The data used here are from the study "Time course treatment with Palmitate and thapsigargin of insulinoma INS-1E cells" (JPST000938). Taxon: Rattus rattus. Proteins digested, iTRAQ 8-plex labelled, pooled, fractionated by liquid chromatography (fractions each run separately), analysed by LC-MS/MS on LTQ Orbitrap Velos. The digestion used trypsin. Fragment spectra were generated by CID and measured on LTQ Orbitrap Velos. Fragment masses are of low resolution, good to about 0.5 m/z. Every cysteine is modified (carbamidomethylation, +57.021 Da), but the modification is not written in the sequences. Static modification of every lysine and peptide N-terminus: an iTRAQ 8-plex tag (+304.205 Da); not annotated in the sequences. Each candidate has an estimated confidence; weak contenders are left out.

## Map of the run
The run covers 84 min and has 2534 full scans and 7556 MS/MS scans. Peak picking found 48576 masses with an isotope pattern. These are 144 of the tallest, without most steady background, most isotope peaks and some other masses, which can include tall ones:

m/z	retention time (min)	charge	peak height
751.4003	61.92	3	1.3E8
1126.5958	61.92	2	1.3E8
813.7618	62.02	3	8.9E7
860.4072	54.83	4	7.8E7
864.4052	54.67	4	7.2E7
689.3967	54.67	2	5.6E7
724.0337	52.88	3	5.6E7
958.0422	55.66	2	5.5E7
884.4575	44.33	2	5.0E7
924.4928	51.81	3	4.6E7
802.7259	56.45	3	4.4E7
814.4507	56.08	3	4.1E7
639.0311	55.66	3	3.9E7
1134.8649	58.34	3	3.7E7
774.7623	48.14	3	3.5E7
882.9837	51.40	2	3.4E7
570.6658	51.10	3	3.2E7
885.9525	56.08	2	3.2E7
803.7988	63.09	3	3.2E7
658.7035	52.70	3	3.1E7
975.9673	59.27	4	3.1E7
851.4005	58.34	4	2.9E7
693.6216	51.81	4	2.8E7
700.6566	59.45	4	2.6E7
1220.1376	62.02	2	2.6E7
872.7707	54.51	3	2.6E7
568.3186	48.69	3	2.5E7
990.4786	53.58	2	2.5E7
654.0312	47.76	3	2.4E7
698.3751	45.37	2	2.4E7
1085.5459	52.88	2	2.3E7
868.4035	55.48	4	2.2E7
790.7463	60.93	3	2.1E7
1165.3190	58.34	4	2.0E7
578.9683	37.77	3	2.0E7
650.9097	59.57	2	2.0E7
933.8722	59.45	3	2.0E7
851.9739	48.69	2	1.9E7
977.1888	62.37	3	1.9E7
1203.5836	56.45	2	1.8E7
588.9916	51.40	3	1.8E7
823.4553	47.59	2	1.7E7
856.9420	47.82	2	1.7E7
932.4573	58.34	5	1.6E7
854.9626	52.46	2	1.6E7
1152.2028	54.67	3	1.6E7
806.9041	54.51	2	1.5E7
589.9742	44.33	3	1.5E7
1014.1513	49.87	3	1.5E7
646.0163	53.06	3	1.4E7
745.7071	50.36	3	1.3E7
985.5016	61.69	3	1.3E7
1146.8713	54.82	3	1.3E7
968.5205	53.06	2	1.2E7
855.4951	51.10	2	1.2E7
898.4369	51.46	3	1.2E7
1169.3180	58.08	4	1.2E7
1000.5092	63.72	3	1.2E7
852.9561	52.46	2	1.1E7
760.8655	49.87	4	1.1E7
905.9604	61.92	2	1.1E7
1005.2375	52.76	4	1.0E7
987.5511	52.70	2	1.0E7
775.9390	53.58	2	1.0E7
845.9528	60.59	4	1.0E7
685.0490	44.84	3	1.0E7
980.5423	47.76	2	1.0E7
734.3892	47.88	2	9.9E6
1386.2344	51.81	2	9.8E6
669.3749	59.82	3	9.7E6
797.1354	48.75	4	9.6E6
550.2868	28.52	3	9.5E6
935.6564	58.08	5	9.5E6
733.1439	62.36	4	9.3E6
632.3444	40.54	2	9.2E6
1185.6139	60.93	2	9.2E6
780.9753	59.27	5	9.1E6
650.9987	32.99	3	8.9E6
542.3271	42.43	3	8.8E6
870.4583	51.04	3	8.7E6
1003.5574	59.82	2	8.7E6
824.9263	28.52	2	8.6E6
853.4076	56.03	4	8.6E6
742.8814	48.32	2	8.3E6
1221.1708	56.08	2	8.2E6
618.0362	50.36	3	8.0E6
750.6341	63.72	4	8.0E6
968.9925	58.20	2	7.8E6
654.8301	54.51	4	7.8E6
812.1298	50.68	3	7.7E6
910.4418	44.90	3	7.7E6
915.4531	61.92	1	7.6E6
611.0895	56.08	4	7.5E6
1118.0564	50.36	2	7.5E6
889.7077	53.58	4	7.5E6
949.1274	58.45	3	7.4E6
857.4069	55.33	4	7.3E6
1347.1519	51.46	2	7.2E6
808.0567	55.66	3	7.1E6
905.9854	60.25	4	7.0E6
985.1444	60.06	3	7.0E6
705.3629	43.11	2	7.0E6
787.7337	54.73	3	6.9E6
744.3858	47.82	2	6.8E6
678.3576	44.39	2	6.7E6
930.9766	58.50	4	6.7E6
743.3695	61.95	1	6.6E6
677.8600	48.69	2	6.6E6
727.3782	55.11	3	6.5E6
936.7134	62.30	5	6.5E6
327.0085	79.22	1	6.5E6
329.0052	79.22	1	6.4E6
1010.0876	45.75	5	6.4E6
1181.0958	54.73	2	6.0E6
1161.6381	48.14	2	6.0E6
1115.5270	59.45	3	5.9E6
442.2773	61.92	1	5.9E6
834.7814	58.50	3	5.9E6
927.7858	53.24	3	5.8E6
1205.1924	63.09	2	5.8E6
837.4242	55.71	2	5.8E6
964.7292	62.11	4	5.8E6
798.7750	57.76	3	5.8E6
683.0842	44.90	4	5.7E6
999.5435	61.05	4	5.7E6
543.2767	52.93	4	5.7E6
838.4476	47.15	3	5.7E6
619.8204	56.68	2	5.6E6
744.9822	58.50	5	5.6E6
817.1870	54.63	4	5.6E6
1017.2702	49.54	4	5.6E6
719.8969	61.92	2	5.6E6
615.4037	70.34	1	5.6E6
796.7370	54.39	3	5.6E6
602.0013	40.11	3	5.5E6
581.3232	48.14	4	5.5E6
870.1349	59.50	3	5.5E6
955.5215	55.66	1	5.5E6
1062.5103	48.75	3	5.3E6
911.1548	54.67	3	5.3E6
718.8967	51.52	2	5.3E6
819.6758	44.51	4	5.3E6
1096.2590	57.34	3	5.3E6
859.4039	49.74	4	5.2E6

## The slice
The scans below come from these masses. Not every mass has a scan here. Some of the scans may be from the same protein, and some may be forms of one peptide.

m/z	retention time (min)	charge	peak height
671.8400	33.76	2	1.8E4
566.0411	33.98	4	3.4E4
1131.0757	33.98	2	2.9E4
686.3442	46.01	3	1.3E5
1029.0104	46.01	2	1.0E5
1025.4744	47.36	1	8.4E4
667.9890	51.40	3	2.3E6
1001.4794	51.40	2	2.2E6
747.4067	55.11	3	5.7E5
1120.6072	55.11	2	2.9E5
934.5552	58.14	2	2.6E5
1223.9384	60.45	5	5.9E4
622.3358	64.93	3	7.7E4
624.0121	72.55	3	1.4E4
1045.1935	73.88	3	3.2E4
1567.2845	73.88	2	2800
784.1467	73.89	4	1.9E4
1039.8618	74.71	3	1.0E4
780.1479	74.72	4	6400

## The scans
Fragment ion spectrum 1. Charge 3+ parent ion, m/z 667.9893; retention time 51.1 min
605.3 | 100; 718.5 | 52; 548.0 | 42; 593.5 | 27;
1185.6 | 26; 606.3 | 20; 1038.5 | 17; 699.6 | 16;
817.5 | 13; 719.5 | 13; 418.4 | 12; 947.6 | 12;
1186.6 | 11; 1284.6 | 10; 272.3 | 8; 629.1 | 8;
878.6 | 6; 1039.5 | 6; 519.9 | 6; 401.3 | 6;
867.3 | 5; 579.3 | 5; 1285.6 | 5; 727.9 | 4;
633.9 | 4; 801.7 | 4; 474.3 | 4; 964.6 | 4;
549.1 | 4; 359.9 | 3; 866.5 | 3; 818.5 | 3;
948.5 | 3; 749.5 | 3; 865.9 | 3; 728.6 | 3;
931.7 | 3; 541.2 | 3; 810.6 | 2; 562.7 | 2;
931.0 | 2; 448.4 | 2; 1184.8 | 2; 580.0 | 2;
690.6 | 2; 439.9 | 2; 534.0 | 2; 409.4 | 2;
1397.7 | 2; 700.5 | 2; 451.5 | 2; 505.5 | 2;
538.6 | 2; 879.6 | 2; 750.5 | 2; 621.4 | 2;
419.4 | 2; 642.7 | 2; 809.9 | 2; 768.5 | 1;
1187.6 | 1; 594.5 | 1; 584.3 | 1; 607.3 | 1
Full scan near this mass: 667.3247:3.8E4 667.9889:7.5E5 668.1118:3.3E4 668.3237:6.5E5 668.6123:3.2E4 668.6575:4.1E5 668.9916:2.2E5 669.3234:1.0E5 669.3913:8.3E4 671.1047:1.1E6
Ions assigned: 272.3: y2 +PR, 401.3: y3 +E, 605.3: y5 +GM(+15.99), 718.5: y6 +L, 359.9: y6++, 817.5: y7 +V, 409.4: y7++, 964.6: y8 +F, 418.4: b1 +I, 505.5: b2 +S, 878.6: b5 +DEE, 1038.5: b6 +C, 1185.6: b7 +F, 593.5: b7++, 1284.6: b8 +V, 1397.7: b9 +L, 699.6: b9++, 727.9: b10++ +G, 865.9: b12++ +M(+15.99)E, 947.6: y8-NH3, 633.9: b8-H2O++, 690.6: b9-H2O++, 419.4: b1 isotope, 606.3: y5 isotope, 719.5: y6 isotope, 818.5: y7 isotope, 879.6: b5 isotope, 948.5: y8-NH3 isotope, 1039.5: b6 isotope, 1186.6: b7 isotope, 1285.6: b8 isotope
Match: ISDEECFVLGM(+15.99)EPR
Certainty: 0.99
From: DNA-directed RNA polymerase subunit (Polr2a, D4A5A6, Rattus norvegicus)

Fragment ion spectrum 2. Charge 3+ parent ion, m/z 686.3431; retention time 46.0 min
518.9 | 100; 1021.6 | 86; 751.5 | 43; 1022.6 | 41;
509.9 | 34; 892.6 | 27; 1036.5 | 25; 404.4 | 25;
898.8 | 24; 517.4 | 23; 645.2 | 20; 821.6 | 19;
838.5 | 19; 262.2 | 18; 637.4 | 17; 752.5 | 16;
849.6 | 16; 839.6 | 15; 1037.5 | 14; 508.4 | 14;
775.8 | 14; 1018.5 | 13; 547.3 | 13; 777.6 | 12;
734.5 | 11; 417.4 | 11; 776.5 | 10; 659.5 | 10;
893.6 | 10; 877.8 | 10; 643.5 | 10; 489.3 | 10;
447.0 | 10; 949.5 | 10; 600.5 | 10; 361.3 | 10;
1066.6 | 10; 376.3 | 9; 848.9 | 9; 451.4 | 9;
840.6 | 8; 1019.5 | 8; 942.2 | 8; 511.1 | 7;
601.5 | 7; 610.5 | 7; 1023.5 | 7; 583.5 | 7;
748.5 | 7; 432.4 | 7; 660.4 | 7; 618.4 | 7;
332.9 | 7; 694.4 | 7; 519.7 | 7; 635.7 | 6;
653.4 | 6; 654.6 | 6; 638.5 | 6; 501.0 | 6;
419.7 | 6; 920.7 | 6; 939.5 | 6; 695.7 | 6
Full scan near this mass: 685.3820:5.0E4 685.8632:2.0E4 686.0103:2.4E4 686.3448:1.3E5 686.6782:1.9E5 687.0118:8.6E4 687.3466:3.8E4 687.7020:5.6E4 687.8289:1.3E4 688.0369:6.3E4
Ions assigned: 262.2: y2 +SR, 361.3: y3 +V, 432.4: y4 +A, 547.3: y5 +D, 694.4: y6 +M(+15.99), 751.5: y7 +G, 838.5: y8 +S, 419.7: y8++, 939.5: y9 +T, 1036.5: y10 +P, 518.9: y10++, 583.5: y11++ +E, 404.4: b1 +V, 517.4: b2 +L, 777.6: b4 +M(+15.99)L, 892.6: b5 +D, 1021.6: b6 +E, 610.5: b8++ +PT, 848.9: b13++, 898.8: b14++ +V, 942.2: b15++ +S, 1018.5: y10-H2O, 509.9: y10-H2O++, 376.3: a1 or y7++, 752.5: y7 isotope, 893.6: b5 isotope, 1022.6: b6 isotope, 1037.5: y10 isotope
Match: VLM(+15.99)LDEPTSGM(+15.99)DAVSR
Certainty: 0.99
From: Phospholipid-transporting ATPase ABCA3 (Abca3, A0A0G2K1Q8, Rattus norvegicus)

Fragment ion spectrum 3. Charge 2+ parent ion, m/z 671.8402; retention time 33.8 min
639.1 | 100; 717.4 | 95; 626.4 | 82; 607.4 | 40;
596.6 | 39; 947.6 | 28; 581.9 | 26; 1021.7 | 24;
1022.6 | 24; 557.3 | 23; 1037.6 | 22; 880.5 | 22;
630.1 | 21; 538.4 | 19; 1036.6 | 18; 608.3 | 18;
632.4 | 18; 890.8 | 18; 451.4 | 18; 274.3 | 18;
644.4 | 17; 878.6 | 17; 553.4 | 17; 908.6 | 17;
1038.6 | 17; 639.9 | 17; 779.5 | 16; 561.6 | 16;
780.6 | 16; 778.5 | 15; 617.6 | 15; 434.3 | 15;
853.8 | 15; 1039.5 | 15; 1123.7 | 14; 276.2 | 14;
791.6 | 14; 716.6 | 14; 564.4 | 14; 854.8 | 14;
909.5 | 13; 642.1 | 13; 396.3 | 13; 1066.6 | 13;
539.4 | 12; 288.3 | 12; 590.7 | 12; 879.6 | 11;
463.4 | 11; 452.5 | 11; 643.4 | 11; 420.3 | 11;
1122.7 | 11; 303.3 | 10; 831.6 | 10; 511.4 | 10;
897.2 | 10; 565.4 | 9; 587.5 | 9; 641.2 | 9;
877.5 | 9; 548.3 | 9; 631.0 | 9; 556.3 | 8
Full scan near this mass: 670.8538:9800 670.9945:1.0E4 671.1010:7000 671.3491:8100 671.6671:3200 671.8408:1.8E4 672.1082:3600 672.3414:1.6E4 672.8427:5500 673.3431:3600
Ions assigned: -
Match: unknown

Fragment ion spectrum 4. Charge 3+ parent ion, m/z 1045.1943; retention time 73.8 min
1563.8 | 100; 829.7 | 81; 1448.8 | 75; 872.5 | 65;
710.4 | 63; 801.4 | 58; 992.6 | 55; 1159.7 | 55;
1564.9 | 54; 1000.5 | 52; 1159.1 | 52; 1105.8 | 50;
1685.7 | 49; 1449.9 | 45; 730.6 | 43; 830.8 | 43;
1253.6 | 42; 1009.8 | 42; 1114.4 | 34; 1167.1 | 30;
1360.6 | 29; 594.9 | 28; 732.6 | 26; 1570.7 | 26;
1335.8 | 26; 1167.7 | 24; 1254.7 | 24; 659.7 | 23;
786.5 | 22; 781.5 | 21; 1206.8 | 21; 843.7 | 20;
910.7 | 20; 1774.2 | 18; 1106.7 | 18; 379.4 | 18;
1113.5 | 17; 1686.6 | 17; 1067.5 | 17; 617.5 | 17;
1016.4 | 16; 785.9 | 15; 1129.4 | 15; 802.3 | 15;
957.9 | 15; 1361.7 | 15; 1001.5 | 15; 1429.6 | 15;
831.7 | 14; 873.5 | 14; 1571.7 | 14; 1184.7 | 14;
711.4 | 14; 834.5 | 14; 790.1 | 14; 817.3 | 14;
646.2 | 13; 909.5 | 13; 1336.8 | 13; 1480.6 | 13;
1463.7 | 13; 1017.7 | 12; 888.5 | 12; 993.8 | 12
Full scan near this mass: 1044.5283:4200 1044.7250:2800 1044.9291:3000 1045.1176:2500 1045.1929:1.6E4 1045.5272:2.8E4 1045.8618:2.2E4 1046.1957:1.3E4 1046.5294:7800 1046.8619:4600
Ions assigned: 379.4: y3 +GFR, 817.3: y6 +CM(+31.99)D, 888.5: y7 +A, 1016.4: y8 +Q, 1129.4: y9 +L, 1360.6: y11 +CA, 1570.7: y13 +PI, 785.9: y13++, 1685.7: y14 +D, 843.7: y14++, 617.5: b4, 730.6: b5 +I, 829.7: b6 +V, 992.6: b7 +Y, 1105.8: b8 +I, 1206.8: b9 +T, 1335.8: b10 +E, 1448.8: b11 +I, 1563.8: b12 +D, 1774.2: b14 +PI, 1159.1: b19++, 1480.6: b24++, 834.5: y14-H2O++, 830.8: b6 isotope, 1106.7: b8 isotope, 1336.8: b10 isotope, 1361.7: y11 isotope, 1449.9: b11 isotope, 1564.9: b12 isotope, 1571.7: y13 isotope, 1686.6: y14 isotope
Match: ALGAIVYITEIDPICALQACM(+31.99)DGFR
Certainty: 0.85
From: Adenosylhomocysteinase-like 1 (Ahcyl1, A0A8L2UQN5, Rattus norvegicus)

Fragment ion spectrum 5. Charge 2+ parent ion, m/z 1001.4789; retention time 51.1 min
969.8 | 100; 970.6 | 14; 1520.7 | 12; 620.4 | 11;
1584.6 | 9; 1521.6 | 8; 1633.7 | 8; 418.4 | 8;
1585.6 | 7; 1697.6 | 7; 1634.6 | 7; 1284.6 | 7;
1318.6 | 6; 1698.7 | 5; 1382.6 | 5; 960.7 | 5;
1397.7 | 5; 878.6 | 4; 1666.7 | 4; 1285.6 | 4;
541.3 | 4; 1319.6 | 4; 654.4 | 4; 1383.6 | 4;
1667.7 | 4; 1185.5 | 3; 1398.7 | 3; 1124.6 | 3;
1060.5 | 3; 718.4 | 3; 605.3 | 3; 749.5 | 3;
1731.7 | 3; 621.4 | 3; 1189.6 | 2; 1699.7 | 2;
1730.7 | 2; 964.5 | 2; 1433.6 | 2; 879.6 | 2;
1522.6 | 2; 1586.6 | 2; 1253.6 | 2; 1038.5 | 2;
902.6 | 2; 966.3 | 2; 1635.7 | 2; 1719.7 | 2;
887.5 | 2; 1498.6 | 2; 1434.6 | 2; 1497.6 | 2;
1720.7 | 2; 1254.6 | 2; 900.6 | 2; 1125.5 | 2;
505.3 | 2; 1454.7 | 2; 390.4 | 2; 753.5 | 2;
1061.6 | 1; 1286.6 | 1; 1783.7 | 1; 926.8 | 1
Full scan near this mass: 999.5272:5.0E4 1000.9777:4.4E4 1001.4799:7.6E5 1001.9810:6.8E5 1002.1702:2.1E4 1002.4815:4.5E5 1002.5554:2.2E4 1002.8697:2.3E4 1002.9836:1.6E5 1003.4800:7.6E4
The same neutral mass as scan 1, at another charge and at about the same time. Recurring here: scan 1's b5, b6, b7, b8, b9, y5, y6 and y8.
Ions assigned: 605.3: y5, 718.4: y6 +L, 964.5: y8 +FV, 1124.6: y9 +C, 1253.6: y10 +E, 1382.6: y11 +E, 1584.6: y13 +SD, 418.4: b1 +I, 505.3: b2 +S, 620.4: b3 +D, 878.6: b5 +EE, 1038.5: b6 +C, 1185.5: b7 +F, 1284.6: b8 +V, 1397.7: b9 +L, 1454.7: b10 +G, 1730.7: b12 +M(+15.99)E, 621.4: b3 isotope, 879.6: b5 isotope, 1125.5: y9 isotope, 1254.6: y10 isotope, 1285.6: b8 isotope, 1383.6: y11 isotope, 1398.7: b9 isotope, 1585.6: y13 isotope, 1731.7: b12 isotope
Match: ISDEECFVLGM(+15.99)EPR
Certainty: 0.99
From: DNA-directed RNA polymerase subunit (Polr2a, D4A5A6, Rattus norvegicus)

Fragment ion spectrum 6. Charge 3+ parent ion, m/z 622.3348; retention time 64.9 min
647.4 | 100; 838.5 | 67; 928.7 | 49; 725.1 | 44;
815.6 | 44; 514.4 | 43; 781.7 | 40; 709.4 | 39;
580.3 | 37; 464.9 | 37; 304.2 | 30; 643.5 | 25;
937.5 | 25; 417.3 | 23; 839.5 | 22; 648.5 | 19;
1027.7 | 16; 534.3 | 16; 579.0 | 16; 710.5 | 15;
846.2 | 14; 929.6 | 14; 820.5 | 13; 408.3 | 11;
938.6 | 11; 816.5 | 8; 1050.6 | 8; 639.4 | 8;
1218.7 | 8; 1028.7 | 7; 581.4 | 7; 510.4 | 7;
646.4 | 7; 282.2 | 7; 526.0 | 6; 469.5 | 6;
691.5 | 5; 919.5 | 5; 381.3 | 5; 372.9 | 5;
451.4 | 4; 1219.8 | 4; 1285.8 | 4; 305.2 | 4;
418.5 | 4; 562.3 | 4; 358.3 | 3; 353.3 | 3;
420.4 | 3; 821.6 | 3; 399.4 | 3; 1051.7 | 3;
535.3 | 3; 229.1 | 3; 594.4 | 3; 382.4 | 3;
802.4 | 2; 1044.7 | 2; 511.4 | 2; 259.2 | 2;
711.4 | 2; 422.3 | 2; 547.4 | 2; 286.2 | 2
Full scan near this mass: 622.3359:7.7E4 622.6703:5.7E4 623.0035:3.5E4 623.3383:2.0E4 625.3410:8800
Ions assigned: 304.2: y2 +ER, 417.3: y3 +L, 580.3: y4 +Y, 709.4: y5 +E, 838.5: y6 +E, 937.5: y7 +V, 469.5: y7++, 1050.6: y8 +L, 526.0: y8++, 1218.7: y10 +PA, 420.4: b1 +D, 534.3: b2 +N, 647.4: b3 +I, 815.6: b5 +PA, 408.3: b5++, 928.7: b6 +L, 464.9: b6++, 1027.7: b7 +V, 514.4: b7++, 579.0: b8++ +E, 1285.8: b9 +E, 643.5: b9++, 725.1: b10++ +Y, 781.7: b11++ +L, 846.2: b12++ +E, 286.2: y2-H2O, 399.4: y3-H2O, 562.3: y4-H2O, 691.5: y5-H2O, 820.5: y6-H2O, 919.5: y7-H2O, 418.5: y3 isotope, 535.3: b2 isotope, 581.4: y4 isotope, 648.5: b3 isotope, 710.5: y5 isotope, 816.5: b5 isotope, 821.6: y6-H2O isotope, 839.5: y6 isotope, 929.6: b6 isotope, 938.6: y7 isotope, 1028.7: b7 isotope, 1051.7: y8 isotope, 1219.8: y10 isotope
Match: DNIPALVEEYLER
Certainty: 0.99
From: Activating signal cointegrator 1 complex subunit 2 (Ascc2, A0A8I6ANY1, Rattus norvegicus)

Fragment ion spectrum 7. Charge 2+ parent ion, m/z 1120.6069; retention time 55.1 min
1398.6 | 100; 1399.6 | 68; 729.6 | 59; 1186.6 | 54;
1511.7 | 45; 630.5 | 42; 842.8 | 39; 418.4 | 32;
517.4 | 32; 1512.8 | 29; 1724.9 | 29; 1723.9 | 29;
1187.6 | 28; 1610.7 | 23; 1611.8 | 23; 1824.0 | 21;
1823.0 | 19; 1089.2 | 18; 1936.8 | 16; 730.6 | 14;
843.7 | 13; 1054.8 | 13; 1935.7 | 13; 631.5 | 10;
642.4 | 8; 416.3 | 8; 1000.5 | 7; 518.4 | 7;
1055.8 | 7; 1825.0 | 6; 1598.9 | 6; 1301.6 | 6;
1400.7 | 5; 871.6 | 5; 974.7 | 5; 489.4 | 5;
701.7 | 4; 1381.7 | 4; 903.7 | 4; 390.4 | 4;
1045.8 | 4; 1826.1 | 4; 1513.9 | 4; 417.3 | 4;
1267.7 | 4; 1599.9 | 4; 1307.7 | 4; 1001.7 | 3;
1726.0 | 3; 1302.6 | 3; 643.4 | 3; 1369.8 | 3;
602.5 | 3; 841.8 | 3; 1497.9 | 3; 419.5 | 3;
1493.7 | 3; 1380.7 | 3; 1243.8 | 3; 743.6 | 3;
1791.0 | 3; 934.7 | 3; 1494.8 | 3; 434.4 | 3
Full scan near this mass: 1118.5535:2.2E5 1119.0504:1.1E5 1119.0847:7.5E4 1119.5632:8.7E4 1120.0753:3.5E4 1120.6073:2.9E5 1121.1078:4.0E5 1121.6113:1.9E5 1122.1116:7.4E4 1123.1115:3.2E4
Ions assigned: 416.3: y4, 642.4: y6 +PE, 743.6: y7 +T, 871.6: y8 +Q, 1000.5: y9 +E, 1186.6: y11 +GE, 1301.6: y12 +D, 1398.6: y13 +P, 1511.7: y14 +L, 1610.7: y15 +V, 1723.9: y16 +L, 1823.0: y17 +V, 418.4: b1 +L, 517.4: b2 +V, 630.5: b3 +L, 729.6: b4 +V, 842.8: b5 +L, 1054.8: b7 +PD, 1369.8: b10 +GEE, 1497.9: b11 +Q, 1598.9: b12 +T, 1825.0: b14 +PE, 1380.7: y13-H2O, 1381.7: y13-NH3, 1493.7: y14-H2O, 390.4: a1, 489.4: a2, 602.5: a3, 701.7: a4, 419.5: b1 isotope, 518.4: b2 isotope, 631.5: b3 isotope, 643.4: y6 isotope, 730.6: b4 isotope, 843.7: b5 isotope, 1001.7: y9 isotope, 1055.8: b7 isotope, 1187.6: y11 isotope, 1302.6: y12 isotope, 1399.6: y13 isotope, 1494.8: y14-H2O isotope, 1512.8: y14 isotope, 1599.9: b12 isotope, 1611.8: y15 isotope, 1724.9: y16 isotope, 1824.0: y17 isotope, 1826.1: b14 isotope
Match: LVLVLPDGEEQTPESPGR
Certainty: 0.99
From: Germinal-center associated nuclear protein (Mcm3ap, A6JKD0, Rattus norvegicus)

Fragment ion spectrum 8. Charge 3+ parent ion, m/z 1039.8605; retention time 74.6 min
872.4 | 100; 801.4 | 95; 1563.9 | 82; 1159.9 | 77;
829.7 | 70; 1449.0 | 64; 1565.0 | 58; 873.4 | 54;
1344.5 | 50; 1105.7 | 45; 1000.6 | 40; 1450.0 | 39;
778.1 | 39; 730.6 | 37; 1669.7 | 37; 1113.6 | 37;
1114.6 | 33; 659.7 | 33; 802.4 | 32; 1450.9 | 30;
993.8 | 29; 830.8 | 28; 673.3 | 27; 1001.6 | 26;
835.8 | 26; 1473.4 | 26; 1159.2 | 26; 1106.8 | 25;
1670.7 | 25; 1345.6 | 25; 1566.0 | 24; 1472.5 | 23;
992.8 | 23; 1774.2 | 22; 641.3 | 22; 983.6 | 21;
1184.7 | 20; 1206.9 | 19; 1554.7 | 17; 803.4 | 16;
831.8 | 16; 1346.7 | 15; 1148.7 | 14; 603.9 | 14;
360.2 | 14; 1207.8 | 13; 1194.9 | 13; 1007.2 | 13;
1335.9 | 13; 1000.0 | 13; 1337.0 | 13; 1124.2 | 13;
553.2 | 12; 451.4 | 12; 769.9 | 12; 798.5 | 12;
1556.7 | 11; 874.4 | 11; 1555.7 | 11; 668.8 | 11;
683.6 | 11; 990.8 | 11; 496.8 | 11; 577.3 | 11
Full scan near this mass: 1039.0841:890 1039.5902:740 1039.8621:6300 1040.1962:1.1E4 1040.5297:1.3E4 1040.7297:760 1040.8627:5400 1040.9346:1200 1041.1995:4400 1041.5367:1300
Against scan 4, the neutral mass is about 16.00 Da lighter. Recurring here: that scan's b7, b8, b9, b10, b11, b12, b14 and b19++. Shifted by that mass, divided by the ion's charge: scan 4's b24++ to 1472.5, y6 to 801.4, y7 to 872.4, y8 to 1000.6, y9 to 1113.6.
Ions assigned: 641.3: y5, 801.4: y6 +C, 872.4: y7 +A, 1000.6: y8 +Q, 1113.6: y9 +L, 1184.7: y10 +A, 1344.5: y11 +C, 1554.7: y13 +PI, 778.1: y13++, 1669.7: y14 +D, 835.8: y14++, 1007.2: y17++ +TEI, 1194.9: y20++ +VYI, 730.6: b5, 829.7: b6 +V, 992.8: b7 +Y, 496.8: b7++, 1105.7: b8 +I, 1206.9: b9 +T, 603.9: b9++, 1335.9: b10 +E, 1449.0: b11 +I, 1563.9: b12 +D, 1774.2: b14 +PI, 1159.2: b19++, 1472.5: b24++, 802.4: y6 isotope, 830.8: b6 isotope, 873.4: y7 isotope, 1001.6: y8 isotope, 1106.8: b8 isotope, 1114.6: y9 isotope, 1207.8: b9 isotope, 1337.0: b10 isotope, 1345.6: y11 isotope, 1450.0: b11 isotope, 1555.7: y13 isotope, 1565.0: b12 isotope, 1670.7: y14 isotope
Match: ALGAIVYITEIDPICALQACM(+15.99)DGFR
Certainty: 0.99
From: Adenosylhomocysteinase-like 1 (Ahcyl1, A0A8L2UQN5, Rattus norvegicus)

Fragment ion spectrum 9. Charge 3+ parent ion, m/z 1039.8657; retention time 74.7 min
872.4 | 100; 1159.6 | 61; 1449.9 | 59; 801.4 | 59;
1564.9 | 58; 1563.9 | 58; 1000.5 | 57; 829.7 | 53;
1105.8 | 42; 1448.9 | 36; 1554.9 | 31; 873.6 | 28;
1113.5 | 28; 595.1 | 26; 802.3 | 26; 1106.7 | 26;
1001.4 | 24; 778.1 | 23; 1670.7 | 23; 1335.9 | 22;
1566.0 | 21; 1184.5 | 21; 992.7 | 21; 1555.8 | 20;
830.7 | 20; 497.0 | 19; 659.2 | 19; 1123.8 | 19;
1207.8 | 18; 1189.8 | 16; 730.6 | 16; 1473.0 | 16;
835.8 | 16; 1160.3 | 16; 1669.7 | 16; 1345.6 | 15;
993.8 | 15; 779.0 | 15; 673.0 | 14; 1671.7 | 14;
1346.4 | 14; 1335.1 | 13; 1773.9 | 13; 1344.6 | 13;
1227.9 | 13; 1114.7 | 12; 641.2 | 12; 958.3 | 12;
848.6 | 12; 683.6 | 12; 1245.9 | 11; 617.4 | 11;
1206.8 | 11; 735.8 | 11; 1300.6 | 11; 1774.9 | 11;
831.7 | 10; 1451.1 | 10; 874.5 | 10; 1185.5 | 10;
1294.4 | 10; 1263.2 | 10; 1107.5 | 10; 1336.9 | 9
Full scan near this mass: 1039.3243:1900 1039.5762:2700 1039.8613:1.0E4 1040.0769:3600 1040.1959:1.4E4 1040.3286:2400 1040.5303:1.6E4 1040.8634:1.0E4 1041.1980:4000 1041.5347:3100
The same precursor as scan 8 and at about the same time. The peaks in common include that scan's y8, y9, y10, y11, y13, y13++, y14 and y14++.
Ions assigned: 641.2: y5, 801.4: y6 +C, 872.4: y7 +A, 1000.5: y8 +Q, 1113.5: y9 +L, 1184.5: y10 +A, 1344.6: y11 +C, 673.0: y11++, 1554.9: y13 +PI, 778.1: y13++, 1669.7: y14 +D, 835.8: y14++, 617.4: b4, 730.6: b5 +I, 829.7: b6 +V, 992.7: b7 +Y, 1105.8: b8 +I, 1206.8: b9 +T, 1335.9: b10 +E, 1448.9: b11 +I, 1563.9: b12 +D, 1773.9: b14 +PI, 1123.8: b18++, 1159.6: b19++ +A, 802.3: y6 isotope, 830.7: b6 isotope, 873.6: y7 isotope, 993.8: b7 isotope, 1001.4: y8 isotope, 1106.7: b8 isotope, 1114.7: y9 isotope, 1185.5: y10 isotope, 1336.9: b10 isotope, 1555.8: y13 isotope, 1564.9: b12 isotope, 1774.9: b14 isotope
Match: ALGAIVYITEIDPICALQACM(+15.99)DGFR
Certainty: 0.99
From: Adenosylhomocysteinase-like 1 (Ahcyl1, A0A8L2UQN5, Rattus norvegicus)

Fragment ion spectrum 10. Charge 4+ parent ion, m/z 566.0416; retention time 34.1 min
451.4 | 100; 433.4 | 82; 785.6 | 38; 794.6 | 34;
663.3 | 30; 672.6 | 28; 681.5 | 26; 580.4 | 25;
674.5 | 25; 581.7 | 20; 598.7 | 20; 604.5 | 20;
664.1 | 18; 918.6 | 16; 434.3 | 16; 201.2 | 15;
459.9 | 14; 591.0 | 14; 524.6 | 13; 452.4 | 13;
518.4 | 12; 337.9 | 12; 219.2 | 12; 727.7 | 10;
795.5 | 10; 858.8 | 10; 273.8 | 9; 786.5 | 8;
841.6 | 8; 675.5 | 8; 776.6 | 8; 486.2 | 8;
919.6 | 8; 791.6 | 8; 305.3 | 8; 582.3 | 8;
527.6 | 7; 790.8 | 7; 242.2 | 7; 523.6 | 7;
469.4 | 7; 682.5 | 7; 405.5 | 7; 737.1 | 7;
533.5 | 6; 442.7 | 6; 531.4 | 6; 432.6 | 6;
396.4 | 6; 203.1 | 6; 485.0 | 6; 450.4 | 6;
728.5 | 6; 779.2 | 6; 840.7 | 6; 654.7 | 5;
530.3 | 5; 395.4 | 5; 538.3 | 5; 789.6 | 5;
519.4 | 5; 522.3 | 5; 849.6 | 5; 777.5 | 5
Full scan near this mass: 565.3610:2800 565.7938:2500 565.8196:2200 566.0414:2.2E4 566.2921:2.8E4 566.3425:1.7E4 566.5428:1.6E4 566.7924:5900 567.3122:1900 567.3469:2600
Ions assigned: 451.4: y1 +K, 580.4: y2 +E, 681.5: y3 +T, 533.5: y6++ +QQQ, 591.0: y7++ +D, 672.6: y8++ +Y, 737.1: y9++ +E, 794.6: y10++ +D, 858.8: y11++ +Q, 433.4: b1 +Q, 273.8: b2++ +L, 674.5: b3 +Q, 337.9: b3++, 789.6: b4 +D, 918.6: b5 +E, 459.9: b5++, 663.3: b8++ +YDQ, 841.6: b11++ +QQT, 524.6: y6-H2O++, 785.6: y10-H2O++, 518.4: a2, 452.4: y1 isotope, 675.5: b3 isotope, 682.5: y3 isotope
Match: QLQDEYDQQQTEK
Certainty: 0.99
From: Rabenosyn, RAB effector (Rbsn, D3ZL11, Rattus norvegicus)

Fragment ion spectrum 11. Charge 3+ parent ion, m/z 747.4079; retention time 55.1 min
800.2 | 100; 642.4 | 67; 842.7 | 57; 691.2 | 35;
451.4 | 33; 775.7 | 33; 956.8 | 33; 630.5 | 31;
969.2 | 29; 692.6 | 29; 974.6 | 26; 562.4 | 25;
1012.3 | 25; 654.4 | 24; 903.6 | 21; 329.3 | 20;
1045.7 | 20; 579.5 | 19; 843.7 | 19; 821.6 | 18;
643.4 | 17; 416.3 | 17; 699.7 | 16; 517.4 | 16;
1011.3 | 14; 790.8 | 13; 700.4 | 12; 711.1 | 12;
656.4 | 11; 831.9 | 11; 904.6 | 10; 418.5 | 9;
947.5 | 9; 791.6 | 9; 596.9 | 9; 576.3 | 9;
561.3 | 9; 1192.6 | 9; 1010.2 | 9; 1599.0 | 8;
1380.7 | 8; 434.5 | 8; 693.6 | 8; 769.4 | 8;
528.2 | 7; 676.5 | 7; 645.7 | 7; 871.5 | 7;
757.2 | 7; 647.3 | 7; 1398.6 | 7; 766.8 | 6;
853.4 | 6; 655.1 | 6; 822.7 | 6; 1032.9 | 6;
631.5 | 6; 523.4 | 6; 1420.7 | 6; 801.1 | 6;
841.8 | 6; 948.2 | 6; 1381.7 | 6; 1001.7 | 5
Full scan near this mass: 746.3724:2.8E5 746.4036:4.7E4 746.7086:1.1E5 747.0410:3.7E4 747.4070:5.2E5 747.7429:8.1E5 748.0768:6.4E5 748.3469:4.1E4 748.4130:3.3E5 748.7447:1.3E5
Same neutral mass as scan 7, in a different charge state and at about the same time. The peaks in common include scan 7's b2, b3, b5, b12, y4, y6, y8 and y13.
Ions assigned: 329.3: y3 +PGR, 416.3: y4 +S, 642.4: y6 +PE, 871.5: y8 +QT, 1398.6: y13, 699.7: y13++, 418.5: b1 +L, 517.4: b2 +V, 630.5: b3 +L, 842.7: b5 +VL, 1599.0: b12, 800.2: b12++, 956.8: b15++ +PES, 1380.7: y13-H2O, 676.5: b10-H2O++, 947.5: b15-H2O++, 631.5: b3 isotope, 643.4: y6 isotope, 843.7: b5 isotope
Match: LVLVLPDGEEQTPESPGR
Certainty: 0.90
From: Germinal-center associated nuclear protein (Mcm3ap, A6JKD0, Rattus norvegicus)

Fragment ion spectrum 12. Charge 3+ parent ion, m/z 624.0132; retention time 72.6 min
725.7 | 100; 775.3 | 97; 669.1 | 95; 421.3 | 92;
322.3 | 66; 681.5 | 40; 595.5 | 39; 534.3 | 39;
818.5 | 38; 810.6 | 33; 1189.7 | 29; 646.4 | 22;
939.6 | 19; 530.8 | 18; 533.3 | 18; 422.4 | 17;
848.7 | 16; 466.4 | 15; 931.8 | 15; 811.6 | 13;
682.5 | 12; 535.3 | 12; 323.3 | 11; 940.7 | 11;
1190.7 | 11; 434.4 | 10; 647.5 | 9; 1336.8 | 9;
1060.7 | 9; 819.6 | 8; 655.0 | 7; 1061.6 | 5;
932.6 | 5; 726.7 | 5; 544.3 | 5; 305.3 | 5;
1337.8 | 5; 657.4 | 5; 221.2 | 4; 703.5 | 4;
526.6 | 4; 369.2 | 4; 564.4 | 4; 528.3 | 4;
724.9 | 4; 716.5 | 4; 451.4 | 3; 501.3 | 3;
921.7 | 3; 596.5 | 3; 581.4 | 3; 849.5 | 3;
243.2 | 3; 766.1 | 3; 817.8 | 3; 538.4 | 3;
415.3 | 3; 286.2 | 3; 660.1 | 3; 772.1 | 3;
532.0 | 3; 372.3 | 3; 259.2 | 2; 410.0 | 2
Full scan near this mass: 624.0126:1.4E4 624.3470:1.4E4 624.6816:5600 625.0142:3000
Ions assigned: 322.3: y2 +FR, 421.3: y3 +V, 534.3: y4 +L, 681.5: y5 +F, 810.6: y6 +E, 939.6: y7 +E, 434.4: b1 +E, 533.3: b2 +V, 646.4: b3 +L, 703.5: b4 +G, 818.5: b5 +D, 931.8: b6 +L, 466.4: b6++, 1060.7: b7 +E, 530.8: b7++, 1189.7: b8 +E, 595.5: b8++, 1336.8: b9 +F, 669.1: b9++, 725.7: b10++ +L, 775.3: b11++ +V, 848.7: b12++ +F, 305.3: y2-NH3, 660.1: b9-H2O++, 716.5: b10-H2O++, 766.1: b11-H2O++, 422.4: y3 isotope, 535.3: y4 isotope, 647.5: b3 isotope, 682.5: y5 isotope, 811.6: y6 isotope, 819.6: b5 isotope, 932.6: b6 isotope, 940.7: y7 isotope, 1061.6: b7 isotope, 1190.7: b8 isotope
Match: EVLGDLEEFLVFR
Certainty: 0.99
From: Phospholipid-transporting ATPase ABCA3 (Abca3, A0A0G2K1Q8, Rattus norvegicus)

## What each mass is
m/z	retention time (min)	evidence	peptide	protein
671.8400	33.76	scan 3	no label	-
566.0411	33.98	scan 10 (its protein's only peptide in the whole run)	QLQDEYDQQQTEK	Rbsn (rests on one peptide)
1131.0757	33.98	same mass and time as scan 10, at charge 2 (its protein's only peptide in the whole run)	QLQDEYDQQQTEK	Rbsn (rests on one peptide)
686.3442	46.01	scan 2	VLM(+15.99)LDEPTSGM(+15.99)DAVSR	Abca3
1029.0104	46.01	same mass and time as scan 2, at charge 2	VLM(+15.99)LDEPTSGM(+15.99)DAVSR	Abca3
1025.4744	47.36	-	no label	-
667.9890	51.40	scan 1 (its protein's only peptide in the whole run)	ISDEECFVLGM(+15.99)EPR	Polr2a (rests on one peptide)
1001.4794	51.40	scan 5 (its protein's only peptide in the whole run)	ISDEECFVLGM(+15.99)EPR	Polr2a (rests on one peptide)
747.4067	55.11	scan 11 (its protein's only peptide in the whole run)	LVLVLPDGEEQTPESPGR	Mcm3ap (rests on one peptide)
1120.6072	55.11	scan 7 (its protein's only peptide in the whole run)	LVLVLPDGEEQTPESPGR	Mcm3ap (rests on one peptide)
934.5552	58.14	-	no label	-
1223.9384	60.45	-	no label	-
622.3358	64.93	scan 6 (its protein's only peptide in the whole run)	DNIPALVEEYLER	Ascc2 (rests on one peptide)
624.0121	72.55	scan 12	EVLGDLEEFLVFR	Abca3
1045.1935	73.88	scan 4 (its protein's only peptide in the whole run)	ALGAIVYITEIDPICALQACM(+31.99)DGFR	Ahcyl1 (rests on one peptide)
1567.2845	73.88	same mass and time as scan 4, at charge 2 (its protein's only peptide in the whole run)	ALGAIVYITEIDPICALQACM(+31.99)DGFR	Ahcyl1 (rests on one peptide)
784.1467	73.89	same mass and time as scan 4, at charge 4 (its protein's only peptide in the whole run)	ALGAIVYITEIDPICALQACM(+31.99)DGFR	Ahcyl1 (rests on one peptide)
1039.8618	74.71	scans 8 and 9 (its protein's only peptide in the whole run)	ALGAIVYITEIDPICALQACM(+15.99)DGFR	Ahcyl1 (rests on one peptide)
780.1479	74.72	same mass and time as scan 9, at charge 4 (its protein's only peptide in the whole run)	ALGAIVYITEIDPICALQACM(+15.99)DGFR	Ahcyl1 (rests on one peptide)

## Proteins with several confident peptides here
- Scans 2 and 12: 2 peptides of Phospholipid-transporting ATPase ABCA3 (Abca3, A0A0G2K1Q8, Rattus norvegicus). These scans cover residues 685-700 and 999-1011 of its 1704 residues.